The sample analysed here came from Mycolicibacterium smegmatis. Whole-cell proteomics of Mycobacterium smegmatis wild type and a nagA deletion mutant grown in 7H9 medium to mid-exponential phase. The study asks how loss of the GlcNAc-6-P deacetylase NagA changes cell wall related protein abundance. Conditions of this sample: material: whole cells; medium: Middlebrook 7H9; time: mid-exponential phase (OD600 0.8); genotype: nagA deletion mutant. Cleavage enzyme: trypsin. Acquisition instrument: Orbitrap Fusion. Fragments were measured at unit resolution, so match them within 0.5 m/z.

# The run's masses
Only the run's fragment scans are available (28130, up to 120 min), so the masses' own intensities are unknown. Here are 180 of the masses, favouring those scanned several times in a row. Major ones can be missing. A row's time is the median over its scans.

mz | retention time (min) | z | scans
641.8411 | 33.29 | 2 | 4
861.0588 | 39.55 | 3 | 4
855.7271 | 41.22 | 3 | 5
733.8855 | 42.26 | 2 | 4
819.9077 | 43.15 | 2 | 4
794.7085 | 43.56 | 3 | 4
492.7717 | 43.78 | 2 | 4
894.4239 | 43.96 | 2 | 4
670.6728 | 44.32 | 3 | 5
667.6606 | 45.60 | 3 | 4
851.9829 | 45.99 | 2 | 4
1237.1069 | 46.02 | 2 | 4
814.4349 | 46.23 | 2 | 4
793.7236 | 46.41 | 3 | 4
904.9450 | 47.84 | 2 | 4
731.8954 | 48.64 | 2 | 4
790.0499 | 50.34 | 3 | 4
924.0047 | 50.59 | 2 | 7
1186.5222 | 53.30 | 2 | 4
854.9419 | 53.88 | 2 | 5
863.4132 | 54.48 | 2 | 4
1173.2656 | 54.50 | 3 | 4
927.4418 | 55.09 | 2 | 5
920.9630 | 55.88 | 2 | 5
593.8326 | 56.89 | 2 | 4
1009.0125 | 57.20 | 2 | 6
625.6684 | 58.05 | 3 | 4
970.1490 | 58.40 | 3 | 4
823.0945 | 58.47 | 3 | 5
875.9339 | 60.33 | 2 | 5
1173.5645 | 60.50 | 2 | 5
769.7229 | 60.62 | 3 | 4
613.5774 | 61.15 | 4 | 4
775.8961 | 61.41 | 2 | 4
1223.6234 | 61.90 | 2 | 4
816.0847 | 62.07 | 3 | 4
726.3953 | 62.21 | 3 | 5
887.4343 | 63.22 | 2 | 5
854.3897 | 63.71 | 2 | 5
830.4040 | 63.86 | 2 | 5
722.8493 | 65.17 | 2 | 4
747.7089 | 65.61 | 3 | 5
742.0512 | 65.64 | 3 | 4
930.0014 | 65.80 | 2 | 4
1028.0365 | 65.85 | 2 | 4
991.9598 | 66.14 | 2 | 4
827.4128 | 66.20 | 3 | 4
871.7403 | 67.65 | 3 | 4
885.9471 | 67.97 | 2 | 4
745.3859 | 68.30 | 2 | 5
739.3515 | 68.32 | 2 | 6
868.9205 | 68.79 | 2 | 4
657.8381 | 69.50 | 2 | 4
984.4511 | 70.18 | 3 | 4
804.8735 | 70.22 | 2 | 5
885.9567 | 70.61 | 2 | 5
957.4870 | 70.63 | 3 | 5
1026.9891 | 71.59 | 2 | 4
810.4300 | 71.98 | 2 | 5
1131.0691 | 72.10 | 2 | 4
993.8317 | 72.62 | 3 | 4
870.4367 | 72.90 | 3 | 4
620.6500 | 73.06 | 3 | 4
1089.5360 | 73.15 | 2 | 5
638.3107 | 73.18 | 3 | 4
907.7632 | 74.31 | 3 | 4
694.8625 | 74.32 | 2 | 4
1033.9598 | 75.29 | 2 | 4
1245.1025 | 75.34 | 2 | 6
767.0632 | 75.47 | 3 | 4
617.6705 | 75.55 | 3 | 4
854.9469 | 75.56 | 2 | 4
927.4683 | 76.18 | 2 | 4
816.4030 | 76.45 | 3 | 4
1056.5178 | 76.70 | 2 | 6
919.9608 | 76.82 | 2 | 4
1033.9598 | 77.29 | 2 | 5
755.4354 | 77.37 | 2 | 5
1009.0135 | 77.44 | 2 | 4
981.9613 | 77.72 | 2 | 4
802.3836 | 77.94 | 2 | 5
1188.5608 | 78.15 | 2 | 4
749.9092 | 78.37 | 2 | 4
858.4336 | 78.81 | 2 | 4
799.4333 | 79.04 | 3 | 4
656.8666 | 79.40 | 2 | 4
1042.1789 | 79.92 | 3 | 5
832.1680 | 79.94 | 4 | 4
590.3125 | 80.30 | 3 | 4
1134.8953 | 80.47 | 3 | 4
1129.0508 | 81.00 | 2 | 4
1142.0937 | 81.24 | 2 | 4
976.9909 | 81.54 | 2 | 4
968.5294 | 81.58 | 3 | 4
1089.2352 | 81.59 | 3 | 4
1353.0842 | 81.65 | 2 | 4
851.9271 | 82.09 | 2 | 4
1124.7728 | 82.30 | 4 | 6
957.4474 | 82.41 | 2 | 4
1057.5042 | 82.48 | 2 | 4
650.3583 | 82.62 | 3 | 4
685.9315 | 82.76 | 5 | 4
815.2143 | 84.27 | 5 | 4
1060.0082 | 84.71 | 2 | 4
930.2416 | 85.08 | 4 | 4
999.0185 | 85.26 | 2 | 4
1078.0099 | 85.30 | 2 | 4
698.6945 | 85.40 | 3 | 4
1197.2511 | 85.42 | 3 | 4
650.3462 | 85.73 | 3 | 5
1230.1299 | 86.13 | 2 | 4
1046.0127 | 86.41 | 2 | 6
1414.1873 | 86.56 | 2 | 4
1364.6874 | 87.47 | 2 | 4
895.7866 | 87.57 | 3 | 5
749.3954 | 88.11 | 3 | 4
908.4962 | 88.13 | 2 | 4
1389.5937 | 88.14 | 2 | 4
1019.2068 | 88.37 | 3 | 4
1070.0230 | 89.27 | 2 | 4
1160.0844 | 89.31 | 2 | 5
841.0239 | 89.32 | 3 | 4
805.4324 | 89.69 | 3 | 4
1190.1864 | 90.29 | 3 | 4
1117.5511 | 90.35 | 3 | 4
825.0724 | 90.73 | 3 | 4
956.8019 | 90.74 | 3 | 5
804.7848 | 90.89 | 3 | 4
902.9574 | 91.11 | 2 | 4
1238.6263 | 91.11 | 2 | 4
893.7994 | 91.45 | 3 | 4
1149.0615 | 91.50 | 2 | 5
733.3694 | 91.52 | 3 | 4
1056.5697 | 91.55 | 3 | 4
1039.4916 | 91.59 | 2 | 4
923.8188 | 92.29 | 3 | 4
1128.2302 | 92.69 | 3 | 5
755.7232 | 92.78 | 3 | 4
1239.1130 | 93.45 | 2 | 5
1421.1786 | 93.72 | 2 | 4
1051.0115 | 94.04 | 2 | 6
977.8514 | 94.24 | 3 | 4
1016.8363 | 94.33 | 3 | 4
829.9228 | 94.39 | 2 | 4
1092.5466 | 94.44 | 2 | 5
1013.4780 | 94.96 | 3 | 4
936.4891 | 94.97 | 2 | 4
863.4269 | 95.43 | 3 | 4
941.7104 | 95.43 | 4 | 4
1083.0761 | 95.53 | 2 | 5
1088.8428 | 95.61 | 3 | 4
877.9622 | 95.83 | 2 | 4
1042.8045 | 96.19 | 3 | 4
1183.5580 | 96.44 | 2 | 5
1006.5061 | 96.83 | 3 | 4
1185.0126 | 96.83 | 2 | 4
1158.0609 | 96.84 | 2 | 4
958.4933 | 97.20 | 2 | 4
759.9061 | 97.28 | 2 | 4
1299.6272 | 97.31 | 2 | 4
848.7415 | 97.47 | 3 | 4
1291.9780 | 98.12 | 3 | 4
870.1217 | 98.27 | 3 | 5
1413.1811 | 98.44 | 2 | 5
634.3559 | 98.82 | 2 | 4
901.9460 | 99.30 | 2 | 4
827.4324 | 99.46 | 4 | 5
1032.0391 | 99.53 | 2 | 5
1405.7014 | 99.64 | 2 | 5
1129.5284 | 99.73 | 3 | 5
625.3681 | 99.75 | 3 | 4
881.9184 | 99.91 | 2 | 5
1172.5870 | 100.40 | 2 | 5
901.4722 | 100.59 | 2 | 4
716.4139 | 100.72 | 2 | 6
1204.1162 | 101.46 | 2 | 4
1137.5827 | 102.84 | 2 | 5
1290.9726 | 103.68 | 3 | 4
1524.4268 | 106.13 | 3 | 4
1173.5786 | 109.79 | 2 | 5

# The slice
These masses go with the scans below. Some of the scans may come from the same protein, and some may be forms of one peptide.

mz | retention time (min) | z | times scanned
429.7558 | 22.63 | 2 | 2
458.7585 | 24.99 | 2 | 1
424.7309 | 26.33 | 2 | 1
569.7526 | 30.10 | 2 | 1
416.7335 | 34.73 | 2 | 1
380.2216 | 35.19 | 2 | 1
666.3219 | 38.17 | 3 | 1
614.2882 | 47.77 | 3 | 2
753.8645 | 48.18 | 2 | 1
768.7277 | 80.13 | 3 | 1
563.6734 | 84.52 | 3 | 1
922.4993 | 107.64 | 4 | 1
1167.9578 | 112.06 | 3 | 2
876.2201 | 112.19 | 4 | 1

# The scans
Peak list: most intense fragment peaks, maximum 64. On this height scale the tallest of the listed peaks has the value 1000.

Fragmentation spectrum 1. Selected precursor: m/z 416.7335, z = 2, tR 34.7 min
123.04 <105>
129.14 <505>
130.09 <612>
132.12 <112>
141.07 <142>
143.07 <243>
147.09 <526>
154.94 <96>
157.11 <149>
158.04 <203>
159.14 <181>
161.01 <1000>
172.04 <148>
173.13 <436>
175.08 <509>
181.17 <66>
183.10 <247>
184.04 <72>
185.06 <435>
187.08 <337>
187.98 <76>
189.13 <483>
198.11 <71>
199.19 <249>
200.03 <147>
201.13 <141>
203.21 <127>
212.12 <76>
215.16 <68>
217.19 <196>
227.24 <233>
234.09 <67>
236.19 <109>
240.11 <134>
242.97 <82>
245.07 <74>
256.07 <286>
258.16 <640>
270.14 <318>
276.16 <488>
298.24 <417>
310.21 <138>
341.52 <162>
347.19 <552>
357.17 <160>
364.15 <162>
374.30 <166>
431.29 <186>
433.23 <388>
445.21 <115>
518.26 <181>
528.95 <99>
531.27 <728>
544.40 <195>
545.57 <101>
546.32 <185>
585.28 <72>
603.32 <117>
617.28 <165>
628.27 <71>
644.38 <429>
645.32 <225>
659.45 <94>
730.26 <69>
What each peak is: 161.01 is a2; 531.27 is y5; 347.19 is y3; 147.09 is y1; 129.14 is y1-H2O; 276.16 is y2; 189.13 is b2; 644.38 is y6; 645.32 is y6 13C
Leading candidate: GMLLAAEK, probability 0.99
Source protein: Enoyl-CoA hydratase (MSMEG_5639, A0R3Y5)

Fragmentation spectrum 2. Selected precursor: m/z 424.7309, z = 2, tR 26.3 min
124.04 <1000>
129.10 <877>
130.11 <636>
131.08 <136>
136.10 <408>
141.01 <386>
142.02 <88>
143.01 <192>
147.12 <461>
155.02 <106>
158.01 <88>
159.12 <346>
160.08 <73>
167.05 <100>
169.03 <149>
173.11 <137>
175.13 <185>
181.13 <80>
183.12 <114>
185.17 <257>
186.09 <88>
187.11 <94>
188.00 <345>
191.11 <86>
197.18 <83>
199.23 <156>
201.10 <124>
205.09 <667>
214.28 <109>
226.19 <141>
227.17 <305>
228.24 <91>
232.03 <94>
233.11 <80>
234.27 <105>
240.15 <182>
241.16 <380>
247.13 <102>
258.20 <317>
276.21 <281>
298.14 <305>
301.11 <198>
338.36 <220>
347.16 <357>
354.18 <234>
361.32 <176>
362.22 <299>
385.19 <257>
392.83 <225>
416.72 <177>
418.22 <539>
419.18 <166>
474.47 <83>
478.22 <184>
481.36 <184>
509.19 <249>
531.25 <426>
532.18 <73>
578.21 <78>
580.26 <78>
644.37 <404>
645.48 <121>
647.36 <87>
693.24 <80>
Against scan 1, this peptide measures about 15.99 Da heavier. Shared peaks include that scan's y1, y2, y3, y5 and y6. Shifted by that mass: scan 1's b2 to 205.09.
What each peak is: 129.10 is y1-H2O; 205.09 is b2; 418.22 is y4; 147.12 is y1; 531.25 is y5; 644.37 is y6; 347.16 is y3; 276.21 is y2; 419.18 is y4 13C; 645.48 is y6 13C; 187.11 is b2-H2O; 532.18 is y5 13C
Leading candidate: GM[+15.9949]LLAAEK, probability 0.99
Source protein: Enoyl-CoA hydratase (MSMEG_5639, A0R3Y5)

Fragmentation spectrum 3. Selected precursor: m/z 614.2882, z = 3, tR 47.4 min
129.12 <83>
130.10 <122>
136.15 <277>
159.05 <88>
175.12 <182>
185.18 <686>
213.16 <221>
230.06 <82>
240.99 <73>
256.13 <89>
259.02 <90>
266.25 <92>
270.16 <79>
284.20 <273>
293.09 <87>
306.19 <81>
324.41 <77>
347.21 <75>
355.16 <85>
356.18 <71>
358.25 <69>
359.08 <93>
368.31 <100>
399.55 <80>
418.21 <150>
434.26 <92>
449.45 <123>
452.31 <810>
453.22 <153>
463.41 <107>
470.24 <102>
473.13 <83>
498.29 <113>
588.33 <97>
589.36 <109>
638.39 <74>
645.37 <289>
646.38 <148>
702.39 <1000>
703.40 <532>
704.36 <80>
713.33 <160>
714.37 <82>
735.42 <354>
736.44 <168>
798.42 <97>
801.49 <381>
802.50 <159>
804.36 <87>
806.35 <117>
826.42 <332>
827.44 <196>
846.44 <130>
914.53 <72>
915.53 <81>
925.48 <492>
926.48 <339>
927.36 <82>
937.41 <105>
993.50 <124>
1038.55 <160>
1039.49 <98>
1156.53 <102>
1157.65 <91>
What each peak is: 452.31 is y4; 185.18 is a2; 735.42 is y6; 136.15 is imm(Y); 284.20 is y2; 213.16 is b2; 736.44 is y6 13C; 453.22 is y4 13C; 846.44 is y7-H2O; 993.50 is y8; 130.10 is y1-NH3; 1156.53 is y9; 368.31 is y6²⁺; 434.26 is y4-H2O; 1157.65 is y9 13C; 159.05 is imm(W); 355.16 is y3; 129.12 is y1-H2O; 638.39 is y5
Leading candidate: VLNDDGAYEEPWPAHK, probability 0.99
Source protein: Enoyl-CoA hydratase (MSMEG_5639, A0R3Y5)

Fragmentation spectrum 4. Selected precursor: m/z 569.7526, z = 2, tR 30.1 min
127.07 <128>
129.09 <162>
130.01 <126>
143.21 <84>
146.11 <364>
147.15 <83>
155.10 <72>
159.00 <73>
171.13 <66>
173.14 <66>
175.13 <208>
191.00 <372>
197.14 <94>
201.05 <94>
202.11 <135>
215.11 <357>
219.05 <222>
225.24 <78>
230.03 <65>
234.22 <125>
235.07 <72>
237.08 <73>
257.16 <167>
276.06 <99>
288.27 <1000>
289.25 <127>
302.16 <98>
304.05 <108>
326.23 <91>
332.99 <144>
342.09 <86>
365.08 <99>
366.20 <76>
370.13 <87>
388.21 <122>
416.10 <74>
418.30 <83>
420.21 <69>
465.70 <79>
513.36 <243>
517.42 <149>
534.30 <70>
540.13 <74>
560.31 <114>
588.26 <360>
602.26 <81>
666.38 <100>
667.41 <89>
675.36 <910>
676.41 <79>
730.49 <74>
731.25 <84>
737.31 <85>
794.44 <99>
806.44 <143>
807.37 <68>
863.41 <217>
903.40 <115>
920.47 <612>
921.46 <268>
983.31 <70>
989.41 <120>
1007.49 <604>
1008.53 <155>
What each peak is: 288.27 is y2; 675.36 is y6; 920.47 is y9; 1007.49 is y10; 191.00 is a2; 588.26 is y5; 921.46 is y9 13C; 219.05 is b2; 863.41 is y8; 175.13 is y1; 1008.53 is y10 13C; 517.42 is y4; 332.99 is b4; 806.44 is y7; 989.41 is y10-H2O; 903.40 is y9-NH3; 276.06 is b3; 201.05 is b2-H2O; 676.41 is y6 13C; 807.37 is y7 13C
Leading candidate: MSGGMSANDLR, probability 0.99
Source protein: Alanine--tRNA ligase (alaS, A0QWQ4)

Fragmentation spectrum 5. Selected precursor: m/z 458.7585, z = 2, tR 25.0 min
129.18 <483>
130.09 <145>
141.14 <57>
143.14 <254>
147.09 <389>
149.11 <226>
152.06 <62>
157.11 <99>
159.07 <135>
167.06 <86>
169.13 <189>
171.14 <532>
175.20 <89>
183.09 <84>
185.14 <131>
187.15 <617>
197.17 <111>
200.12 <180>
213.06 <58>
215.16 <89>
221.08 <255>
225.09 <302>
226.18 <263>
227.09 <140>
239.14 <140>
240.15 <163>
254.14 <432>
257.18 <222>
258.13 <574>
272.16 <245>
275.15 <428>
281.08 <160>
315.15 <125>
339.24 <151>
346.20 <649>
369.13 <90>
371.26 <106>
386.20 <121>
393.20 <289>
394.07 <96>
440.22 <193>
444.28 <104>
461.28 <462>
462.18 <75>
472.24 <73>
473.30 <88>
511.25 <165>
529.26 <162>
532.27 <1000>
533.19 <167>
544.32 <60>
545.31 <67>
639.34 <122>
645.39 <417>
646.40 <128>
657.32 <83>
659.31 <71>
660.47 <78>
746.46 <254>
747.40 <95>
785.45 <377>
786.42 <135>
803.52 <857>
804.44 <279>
What each peak is: 532.27 is y5; 803.52 is y8; 346.20 is y3; 171.14 is b2; 129.18 is y1-H2O; 461.28 is y4; 254.14 is b3-H2O; 275.15 is y2; 645.39 is y6; 147.09 is y1; 804.44 is y8 13C; 746.46 is y7; 143.14 is a2; 272.16 is b3; 257.18 is y2-H2O; 533.19 is y5 13C; 646.40 is y6 13C; 747.40 is y7 13C; 462.18 is y4 13C
Leading candidate: IGTLADAQK, probability 0.99
Source protein: Enoyl-CoA hydratase (MSMEG_5639, A0R3Y5)

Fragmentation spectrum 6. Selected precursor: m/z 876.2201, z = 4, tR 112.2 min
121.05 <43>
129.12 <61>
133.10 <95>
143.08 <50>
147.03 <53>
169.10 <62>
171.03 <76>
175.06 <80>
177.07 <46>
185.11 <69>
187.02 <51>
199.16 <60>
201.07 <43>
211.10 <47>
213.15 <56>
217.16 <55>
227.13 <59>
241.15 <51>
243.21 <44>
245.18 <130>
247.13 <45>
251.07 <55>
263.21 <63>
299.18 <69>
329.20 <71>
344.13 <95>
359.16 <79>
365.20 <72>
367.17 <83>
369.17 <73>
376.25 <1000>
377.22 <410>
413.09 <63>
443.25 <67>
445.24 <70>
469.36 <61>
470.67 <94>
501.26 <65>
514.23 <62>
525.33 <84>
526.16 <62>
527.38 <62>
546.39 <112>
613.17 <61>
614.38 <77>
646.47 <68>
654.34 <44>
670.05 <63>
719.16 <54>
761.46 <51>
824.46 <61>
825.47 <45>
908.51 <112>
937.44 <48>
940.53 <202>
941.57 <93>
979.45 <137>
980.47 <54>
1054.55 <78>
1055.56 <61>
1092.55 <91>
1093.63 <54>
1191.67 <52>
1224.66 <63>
What each peak is: 940.53 is y9; 470.67 is y9²⁺; 941.57 is y9 13C; 175.06 is y1; 1054.55 is y10; 171.03 is b2; 369.17 is b4-H2O; 1055.56 is y10 13C; 824.46 is b9; 143.08 is a2; 937.44 is b10; 654.34 is b7
Leading candidate: LGSEPAVVALIAEGENDAVPFVVAVNPAAQDLGLR, probability 0.60
Source protein: Alanine--tRNA ligase (alaS, A0QWQ4), if the peptide is right

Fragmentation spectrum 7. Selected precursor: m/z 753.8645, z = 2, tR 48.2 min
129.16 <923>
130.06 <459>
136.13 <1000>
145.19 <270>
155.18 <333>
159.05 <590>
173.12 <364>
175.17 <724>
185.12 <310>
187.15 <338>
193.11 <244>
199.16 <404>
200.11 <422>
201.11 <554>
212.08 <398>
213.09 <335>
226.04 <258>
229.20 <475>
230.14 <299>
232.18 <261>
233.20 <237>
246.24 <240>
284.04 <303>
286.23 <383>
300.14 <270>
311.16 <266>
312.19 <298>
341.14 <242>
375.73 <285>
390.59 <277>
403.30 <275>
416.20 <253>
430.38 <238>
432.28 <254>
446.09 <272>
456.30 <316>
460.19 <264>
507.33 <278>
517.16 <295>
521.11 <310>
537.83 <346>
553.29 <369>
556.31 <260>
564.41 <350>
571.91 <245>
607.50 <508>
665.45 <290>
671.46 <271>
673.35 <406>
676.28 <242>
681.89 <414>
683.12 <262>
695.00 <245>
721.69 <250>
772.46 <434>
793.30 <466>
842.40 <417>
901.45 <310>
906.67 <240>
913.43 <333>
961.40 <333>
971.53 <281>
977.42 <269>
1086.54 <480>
What each peak is: 175.17 is y1; 201.11 is a2; 229.20 is b2; 793.30 is y7; 842.40 is b8; 564.41 is y5; 665.45 is y6; 507.33 is y4; 300.14 is b3; 977.42 is y9; 906.67 is y8
Leading candidate: LDAETALQTGM[+15.9949]ANR, probability 0.90
Source protein: Enoyl-CoA hydratase (MSMEG_5639, A0R3Y5)

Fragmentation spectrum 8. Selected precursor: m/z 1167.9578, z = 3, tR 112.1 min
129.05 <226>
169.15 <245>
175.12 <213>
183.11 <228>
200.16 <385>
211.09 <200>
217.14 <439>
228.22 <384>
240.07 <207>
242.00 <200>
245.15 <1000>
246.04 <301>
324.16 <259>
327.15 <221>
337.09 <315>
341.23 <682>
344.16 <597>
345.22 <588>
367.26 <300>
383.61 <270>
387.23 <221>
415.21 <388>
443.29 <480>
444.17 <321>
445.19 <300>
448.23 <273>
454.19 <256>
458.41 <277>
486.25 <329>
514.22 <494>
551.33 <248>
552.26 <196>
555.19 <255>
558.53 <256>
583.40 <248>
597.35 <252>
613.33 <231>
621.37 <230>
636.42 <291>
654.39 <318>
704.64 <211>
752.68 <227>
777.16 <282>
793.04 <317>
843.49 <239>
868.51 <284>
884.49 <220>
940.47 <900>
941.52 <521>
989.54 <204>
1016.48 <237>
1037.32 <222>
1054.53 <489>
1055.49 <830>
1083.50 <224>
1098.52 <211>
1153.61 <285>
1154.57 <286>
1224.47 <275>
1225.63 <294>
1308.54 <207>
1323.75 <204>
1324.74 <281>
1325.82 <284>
What each peak is: 940.47 is y9; 941.52 is y9 13C; 1054.53 is y10; 654.39 is b7; 636.42 is b7-H2O; 1153.61 is y11; 458.41 is y4; 1224.47 is y12 or b25²⁺; 555.19 is b6; 843.49 is y8; 387.23 is b4; 327.15 is y3-H2O; 175.12 is y1; 1098.52 is y21²⁺; 240.07 is b3-H2O; 1323.75 is y13
Leading candidate: LGSEPAVVALIAEGENDAVPFVVAVNPAAQDLGLR, probability 0.90
Source protein: Alanine--tRNA ligase (alaS, A0QWQ4)

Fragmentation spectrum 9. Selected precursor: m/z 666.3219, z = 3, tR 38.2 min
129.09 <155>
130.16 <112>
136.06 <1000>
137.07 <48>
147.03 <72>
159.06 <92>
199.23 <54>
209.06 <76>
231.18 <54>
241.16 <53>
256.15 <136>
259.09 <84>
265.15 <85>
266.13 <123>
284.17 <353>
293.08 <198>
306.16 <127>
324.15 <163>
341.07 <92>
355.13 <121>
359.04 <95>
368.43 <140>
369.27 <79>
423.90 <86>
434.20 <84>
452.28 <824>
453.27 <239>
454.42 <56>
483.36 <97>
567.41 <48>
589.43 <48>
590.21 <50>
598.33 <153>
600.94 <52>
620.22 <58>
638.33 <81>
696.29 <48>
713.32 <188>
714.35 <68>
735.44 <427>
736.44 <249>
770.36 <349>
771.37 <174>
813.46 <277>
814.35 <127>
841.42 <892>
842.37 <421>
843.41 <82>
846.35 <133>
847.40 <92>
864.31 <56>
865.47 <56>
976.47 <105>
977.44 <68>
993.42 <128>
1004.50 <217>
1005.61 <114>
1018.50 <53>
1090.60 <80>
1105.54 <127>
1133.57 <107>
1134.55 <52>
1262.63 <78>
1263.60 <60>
Relative to scan 3, this peptide measures about 156.10 Da heavier. The peaks in common include scan 3's y2, y3, y4, y5, y6, y6²⁺ and y8. Moved by the same mass: that scan's b2 to 369.27 (b3 here).
What each peak is: 136.06 is imm(Y); 841.42 is b8; 452.28 is y4; 735.44 is y6; 842.37 is b8 13C; 284.17 is y2; 770.36 is b7; 736.44 is y6 13C; 453.27 is y4 13C; 1004.50 is b9; 713.32 is b6; 771.37 is b7 13C; 129.09 is a1 or y1-H2O; 598.33 is b5; 368.43 is y6²⁺; 256.15 is b2; 846.35 is y7-H2O; 993.42 is y8; 266.13 is y2-H2O; 355.13 is y3; 1005.61 is b9 13C; 1133.57 is b10; 976.47 is y8-NH3 or a9; 483.36 is b4; 159.06 is imm(W); 434.20 is y4-H2O; 638.33 is y5; 369.27 is b3; 1262.63 is b11; 147.03 is y1; 714.35 is b6 13C; 1263.60 is b11 13C; 864.31 is y7; 1134.55 is b10 13C; 567.41 is b10²⁺; 696.29 is b6-NH3
Leading candidate: RVLNDDGAYEEPWPAHK, probability 0.99
Source protein: Enoyl-CoA hydratase (MSMEG_5639, A0R3Y5)

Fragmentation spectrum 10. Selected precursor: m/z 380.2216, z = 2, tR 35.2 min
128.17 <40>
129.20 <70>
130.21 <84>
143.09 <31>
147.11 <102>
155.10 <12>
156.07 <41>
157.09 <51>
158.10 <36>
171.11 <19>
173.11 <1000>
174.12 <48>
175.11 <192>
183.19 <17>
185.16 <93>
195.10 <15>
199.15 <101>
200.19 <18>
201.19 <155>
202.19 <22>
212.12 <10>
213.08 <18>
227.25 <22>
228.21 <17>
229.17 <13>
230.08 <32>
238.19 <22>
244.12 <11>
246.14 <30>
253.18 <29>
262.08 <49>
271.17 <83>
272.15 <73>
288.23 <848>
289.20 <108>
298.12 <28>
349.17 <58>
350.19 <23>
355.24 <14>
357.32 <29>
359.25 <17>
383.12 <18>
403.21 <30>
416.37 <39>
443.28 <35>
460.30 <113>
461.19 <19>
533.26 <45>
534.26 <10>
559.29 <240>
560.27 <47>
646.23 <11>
What each peak is: 173.11 is a2; 288.23 is y2; 559.29 is y5; 175.11 is y1; 201.19 is b2; 460.30 is y4; 271.17 is y2-NH3 or y5-H2O²⁺; 157.09 is y1-H2O; 560.27 is y5 13C; 443.28 is y4-NH3; 403.21 is y3; 357.32 is b4; 461.19 is y4 13C
Leading candidate: SLVGDIR, probability 0.99
Source protein: Alanine--tRNA ligase (alaS, A0QWQ4)

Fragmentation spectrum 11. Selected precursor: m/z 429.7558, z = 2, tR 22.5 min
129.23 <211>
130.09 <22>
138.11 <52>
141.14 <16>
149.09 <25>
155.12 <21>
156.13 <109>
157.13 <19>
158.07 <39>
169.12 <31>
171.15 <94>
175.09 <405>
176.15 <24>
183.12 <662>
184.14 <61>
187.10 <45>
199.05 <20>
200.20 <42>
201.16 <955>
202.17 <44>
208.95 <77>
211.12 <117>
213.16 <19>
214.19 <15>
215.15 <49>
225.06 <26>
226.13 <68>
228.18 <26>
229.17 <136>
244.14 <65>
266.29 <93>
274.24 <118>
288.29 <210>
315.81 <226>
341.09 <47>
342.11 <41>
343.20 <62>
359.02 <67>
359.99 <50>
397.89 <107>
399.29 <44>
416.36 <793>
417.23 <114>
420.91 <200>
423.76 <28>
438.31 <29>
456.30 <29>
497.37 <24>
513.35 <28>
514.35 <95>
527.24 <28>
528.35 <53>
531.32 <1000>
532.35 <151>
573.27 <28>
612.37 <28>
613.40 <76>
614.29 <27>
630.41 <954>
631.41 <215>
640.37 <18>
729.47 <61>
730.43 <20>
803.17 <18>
What each peak is: 531.32 is y4; 201.16 is a2; 630.41 is y5; 416.36 is y3; 175.09 is y1; 315.81 is y5²⁺; 631.41 is y5 13C; 288.29 is y2; 420.91 is precursor-H2O²⁺; 532.35 is y4 13C; 229.17 is b2; 211.12 is b2-H2O; 417.23 is y3 13C; 514.35 is y4-NH3; 266.29 is y4²⁺; 613.40 is y5-NH3; 729.47 is y6; 399.29 is y3-NH3; 158.07 is y1-NH3; 612.37 is y5-H2O; 513.35 is y4-H2O; 614.29 is y5-NH3 13C; 730.43 is y6 13C
Leading candidate: EVVDKLR, probability 0.99
Source protein: Agmatinase (MSMEI_4349, I7GDH8)

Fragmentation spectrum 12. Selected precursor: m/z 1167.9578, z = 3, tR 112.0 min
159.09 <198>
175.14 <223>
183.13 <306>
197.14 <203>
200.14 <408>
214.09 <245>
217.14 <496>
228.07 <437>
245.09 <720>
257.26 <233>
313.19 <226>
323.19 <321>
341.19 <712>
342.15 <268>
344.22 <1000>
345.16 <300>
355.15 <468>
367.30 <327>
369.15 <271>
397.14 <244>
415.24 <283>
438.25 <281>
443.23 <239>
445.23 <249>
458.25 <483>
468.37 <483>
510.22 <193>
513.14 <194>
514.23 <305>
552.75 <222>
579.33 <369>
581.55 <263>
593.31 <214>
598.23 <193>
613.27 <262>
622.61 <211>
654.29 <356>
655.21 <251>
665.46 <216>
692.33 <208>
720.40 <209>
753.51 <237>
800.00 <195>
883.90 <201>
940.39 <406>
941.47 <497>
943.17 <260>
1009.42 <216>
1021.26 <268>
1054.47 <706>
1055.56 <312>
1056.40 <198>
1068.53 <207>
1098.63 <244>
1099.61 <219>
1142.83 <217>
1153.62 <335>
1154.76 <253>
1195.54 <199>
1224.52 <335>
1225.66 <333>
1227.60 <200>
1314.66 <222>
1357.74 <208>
The same precursor as scan 8 and at about the same time. Recurring here: that scan's b7, y1, y4, y9, y10 and y11.
What each peak is: 1054.47 is y10; 458.25 is y4; 940.39 is y9; 654.29 is b7; 1224.52 is y12 or b25²⁺; 1153.62 is y11; 1055.56 is y10 13C; 345.16 is y3; 369.15 is b4-H2O; 1154.76 is y11 13C; 175.14 is y1; 883.90 is y17²⁺
Leading candidate: LGSEPAVVALIAEGENDAVPFVVAVNPAAQDLGLR, probability 0.90
Source protein: Alanine--tRNA ligase (alaS, A0QWQ4)

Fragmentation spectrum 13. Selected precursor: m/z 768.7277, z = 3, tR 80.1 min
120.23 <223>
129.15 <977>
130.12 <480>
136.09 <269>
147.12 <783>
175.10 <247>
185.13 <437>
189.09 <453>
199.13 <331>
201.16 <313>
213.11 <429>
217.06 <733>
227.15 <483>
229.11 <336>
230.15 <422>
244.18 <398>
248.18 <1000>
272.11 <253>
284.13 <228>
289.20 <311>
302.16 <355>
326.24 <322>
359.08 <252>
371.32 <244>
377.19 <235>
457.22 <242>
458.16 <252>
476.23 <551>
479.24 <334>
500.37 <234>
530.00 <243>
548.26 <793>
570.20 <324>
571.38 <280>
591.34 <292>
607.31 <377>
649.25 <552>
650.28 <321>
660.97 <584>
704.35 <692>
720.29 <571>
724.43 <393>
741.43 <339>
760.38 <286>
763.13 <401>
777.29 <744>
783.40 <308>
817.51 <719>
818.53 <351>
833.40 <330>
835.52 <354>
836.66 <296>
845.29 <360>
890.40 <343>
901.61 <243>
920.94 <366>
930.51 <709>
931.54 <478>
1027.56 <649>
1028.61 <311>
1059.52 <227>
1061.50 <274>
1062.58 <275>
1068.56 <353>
What each peak is: 548.26 is y5; 777.29 is y7; 649.25 is y6; 189.09 is b2; 302.16 is b3; 890.40 is y8; 289.20 is y2; 760.38 is y7-NH3; 1062.58 is y10; 272.11 is y2-NH3; 458.16 is a5; 175.10 is y1; 284.13 is b3-H2O
Leading candidate: GMLLAAEKLDAETALQTGMANR, probability 0.90
Source protein: Enoyl-CoA hydratase (MSMEG_5639, A0R3Y5)

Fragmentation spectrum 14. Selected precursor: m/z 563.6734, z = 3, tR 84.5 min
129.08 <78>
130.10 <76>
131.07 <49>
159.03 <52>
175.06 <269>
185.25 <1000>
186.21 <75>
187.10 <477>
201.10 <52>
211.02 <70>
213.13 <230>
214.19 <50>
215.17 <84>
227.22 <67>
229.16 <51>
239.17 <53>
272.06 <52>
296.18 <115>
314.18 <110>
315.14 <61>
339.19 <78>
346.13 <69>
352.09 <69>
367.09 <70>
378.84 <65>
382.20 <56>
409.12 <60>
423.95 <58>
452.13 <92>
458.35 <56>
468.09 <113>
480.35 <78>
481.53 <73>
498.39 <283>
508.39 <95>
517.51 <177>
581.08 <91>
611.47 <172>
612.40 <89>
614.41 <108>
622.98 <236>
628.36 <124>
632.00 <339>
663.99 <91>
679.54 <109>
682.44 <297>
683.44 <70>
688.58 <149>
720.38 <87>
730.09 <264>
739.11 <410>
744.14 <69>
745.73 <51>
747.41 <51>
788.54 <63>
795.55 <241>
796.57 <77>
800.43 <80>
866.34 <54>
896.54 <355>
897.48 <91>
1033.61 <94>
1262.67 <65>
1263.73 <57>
What each peak is: 185.25 is a2; 739.11 is y14²⁺; 896.54 is y8; 632.00 is y12²⁺; 682.44 is y6; 498.39 is y4; 175.06 is y1; 730.09 is y14-H2O²⁺; 795.55 is y7; 622.98 is y12-H2O²⁺; 213.13 is b2; 517.51 is y9²⁺; 611.47 is y5; 688.58 is y13²⁺; 628.36 is a7; 296.18 is b3-H2O; 314.18 is b3; 679.54 is y13-H2O²⁺; 508.39 is y9-H2O²⁺; 1033.61 is y9; 897.48 is y8 13C; 612.40 is y5 13C; 480.35 is y4-H2O; 796.57 is y7 13C; 683.44 is y6 13C; 1262.67 is y12; 788.54 is y15²⁺; 1263.73 is y12 13C; 201.10 is y3²⁺
Leading candidate: LVTIGGDHTIALPLLR, probability 0.99
Source protein: Agmatinase (MSMEI_4349, I7GDH8)

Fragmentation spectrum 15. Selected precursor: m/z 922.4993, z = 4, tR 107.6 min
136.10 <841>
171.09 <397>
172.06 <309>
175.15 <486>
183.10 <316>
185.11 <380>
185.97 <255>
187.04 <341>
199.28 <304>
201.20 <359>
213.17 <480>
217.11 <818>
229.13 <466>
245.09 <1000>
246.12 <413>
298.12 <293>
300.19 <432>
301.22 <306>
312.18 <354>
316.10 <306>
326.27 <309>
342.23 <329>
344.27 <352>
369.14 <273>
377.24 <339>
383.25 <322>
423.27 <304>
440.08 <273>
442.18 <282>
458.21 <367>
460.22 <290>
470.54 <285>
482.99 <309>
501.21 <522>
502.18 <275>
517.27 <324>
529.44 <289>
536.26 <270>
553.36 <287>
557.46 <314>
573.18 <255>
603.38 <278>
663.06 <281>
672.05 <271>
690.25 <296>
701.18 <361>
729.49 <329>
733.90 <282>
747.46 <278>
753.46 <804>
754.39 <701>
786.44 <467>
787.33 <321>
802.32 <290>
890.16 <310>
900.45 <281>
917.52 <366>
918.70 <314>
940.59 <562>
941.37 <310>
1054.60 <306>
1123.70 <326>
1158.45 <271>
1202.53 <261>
Against scan 8, the neutral mass is about 185.12 Da heavier. Recurring here: that scan's y1, y4, y9 and y10.
What each peak is: 940.59 is y9; 175.15 is y1; 458.21 is y4; 701.18 is y6; 1054.60 is y10; 573.18 is y5
Leading candidate: GKLGSEPAVVALIAEGENDAVPFVVAVNPAAQDLGLR, probability 0.60
Source protein: Alanine--tRNA ligase (alaS, A0QWQ4), if the peptide is right

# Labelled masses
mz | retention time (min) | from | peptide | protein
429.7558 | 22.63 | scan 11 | EVVDKLR | Agmatinase (I7GDH8)
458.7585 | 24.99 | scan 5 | IGTLADAQK | Enoyl-CoA hydratase (A0R3Y5)
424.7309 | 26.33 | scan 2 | GM[+15.9949]LLAAEK | Enoyl-CoA hydratase (A0R3Y5)
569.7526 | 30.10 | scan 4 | MSGGMSANDLR | alaS
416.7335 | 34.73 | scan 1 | GMLLAAEK | Enoyl-CoA hydratase (A0R3Y5)
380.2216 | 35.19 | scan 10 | SLVGDIR | alaS
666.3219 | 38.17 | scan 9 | RVLNDDGAYEEPWPAHK | Enoyl-CoA hydratase (A0R3Y5)
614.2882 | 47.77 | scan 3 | VLNDDGAYEEPWPAHK | Enoyl-CoA hydratase (A0R3Y5)
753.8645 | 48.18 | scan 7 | LDAETALQTGM[+15.9949]ANR | Enoyl-CoA hydratase (A0R3Y5)
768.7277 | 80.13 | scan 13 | GMLLAAEKLDAETALQTGMANR | Enoyl-CoA hydratase (A0R3Y5)
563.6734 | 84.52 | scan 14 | LVTIGGDHTIALPLLR | Agmatinase (I7GDH8)
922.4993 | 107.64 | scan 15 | GKLGSEPAVVALIAEGENDAVPFVVAVNPAAQDLGLR (uncertain) | alaS, if the peptide is right
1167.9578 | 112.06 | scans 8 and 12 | LGSEPAVVALIAEGENDAVPFVVAVNPAAQDLGLR | alaS
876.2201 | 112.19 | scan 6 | LGSEPAVVALIAEGENDAVPFVVAVNPAAQDLGLR (uncertain) | alaS, if the peptide is right

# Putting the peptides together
- Scans 1, 2, 3, 5, 7, 9 and 13: 6 peptides of Enoyl-CoA hydratase (MSMEG_5639, A0R3Y5). These scans cover residues 149-179 and 197-213 of its 243 residues.
- Scans 4, 8, 10 and 12: 3 peptides of Alanine--tRNA ligase (alaS, A0QWQ4). These scans cover residues 795-812 and 815-849 of its 896 residues. Scans 6 and 15 may belong here too.
- Scans 11 and 14: 2 peptides of Agmatinase (MSMEI_4349, I7GDH8). These scans cover residues 121-136 and 223-229 of its 319 residues.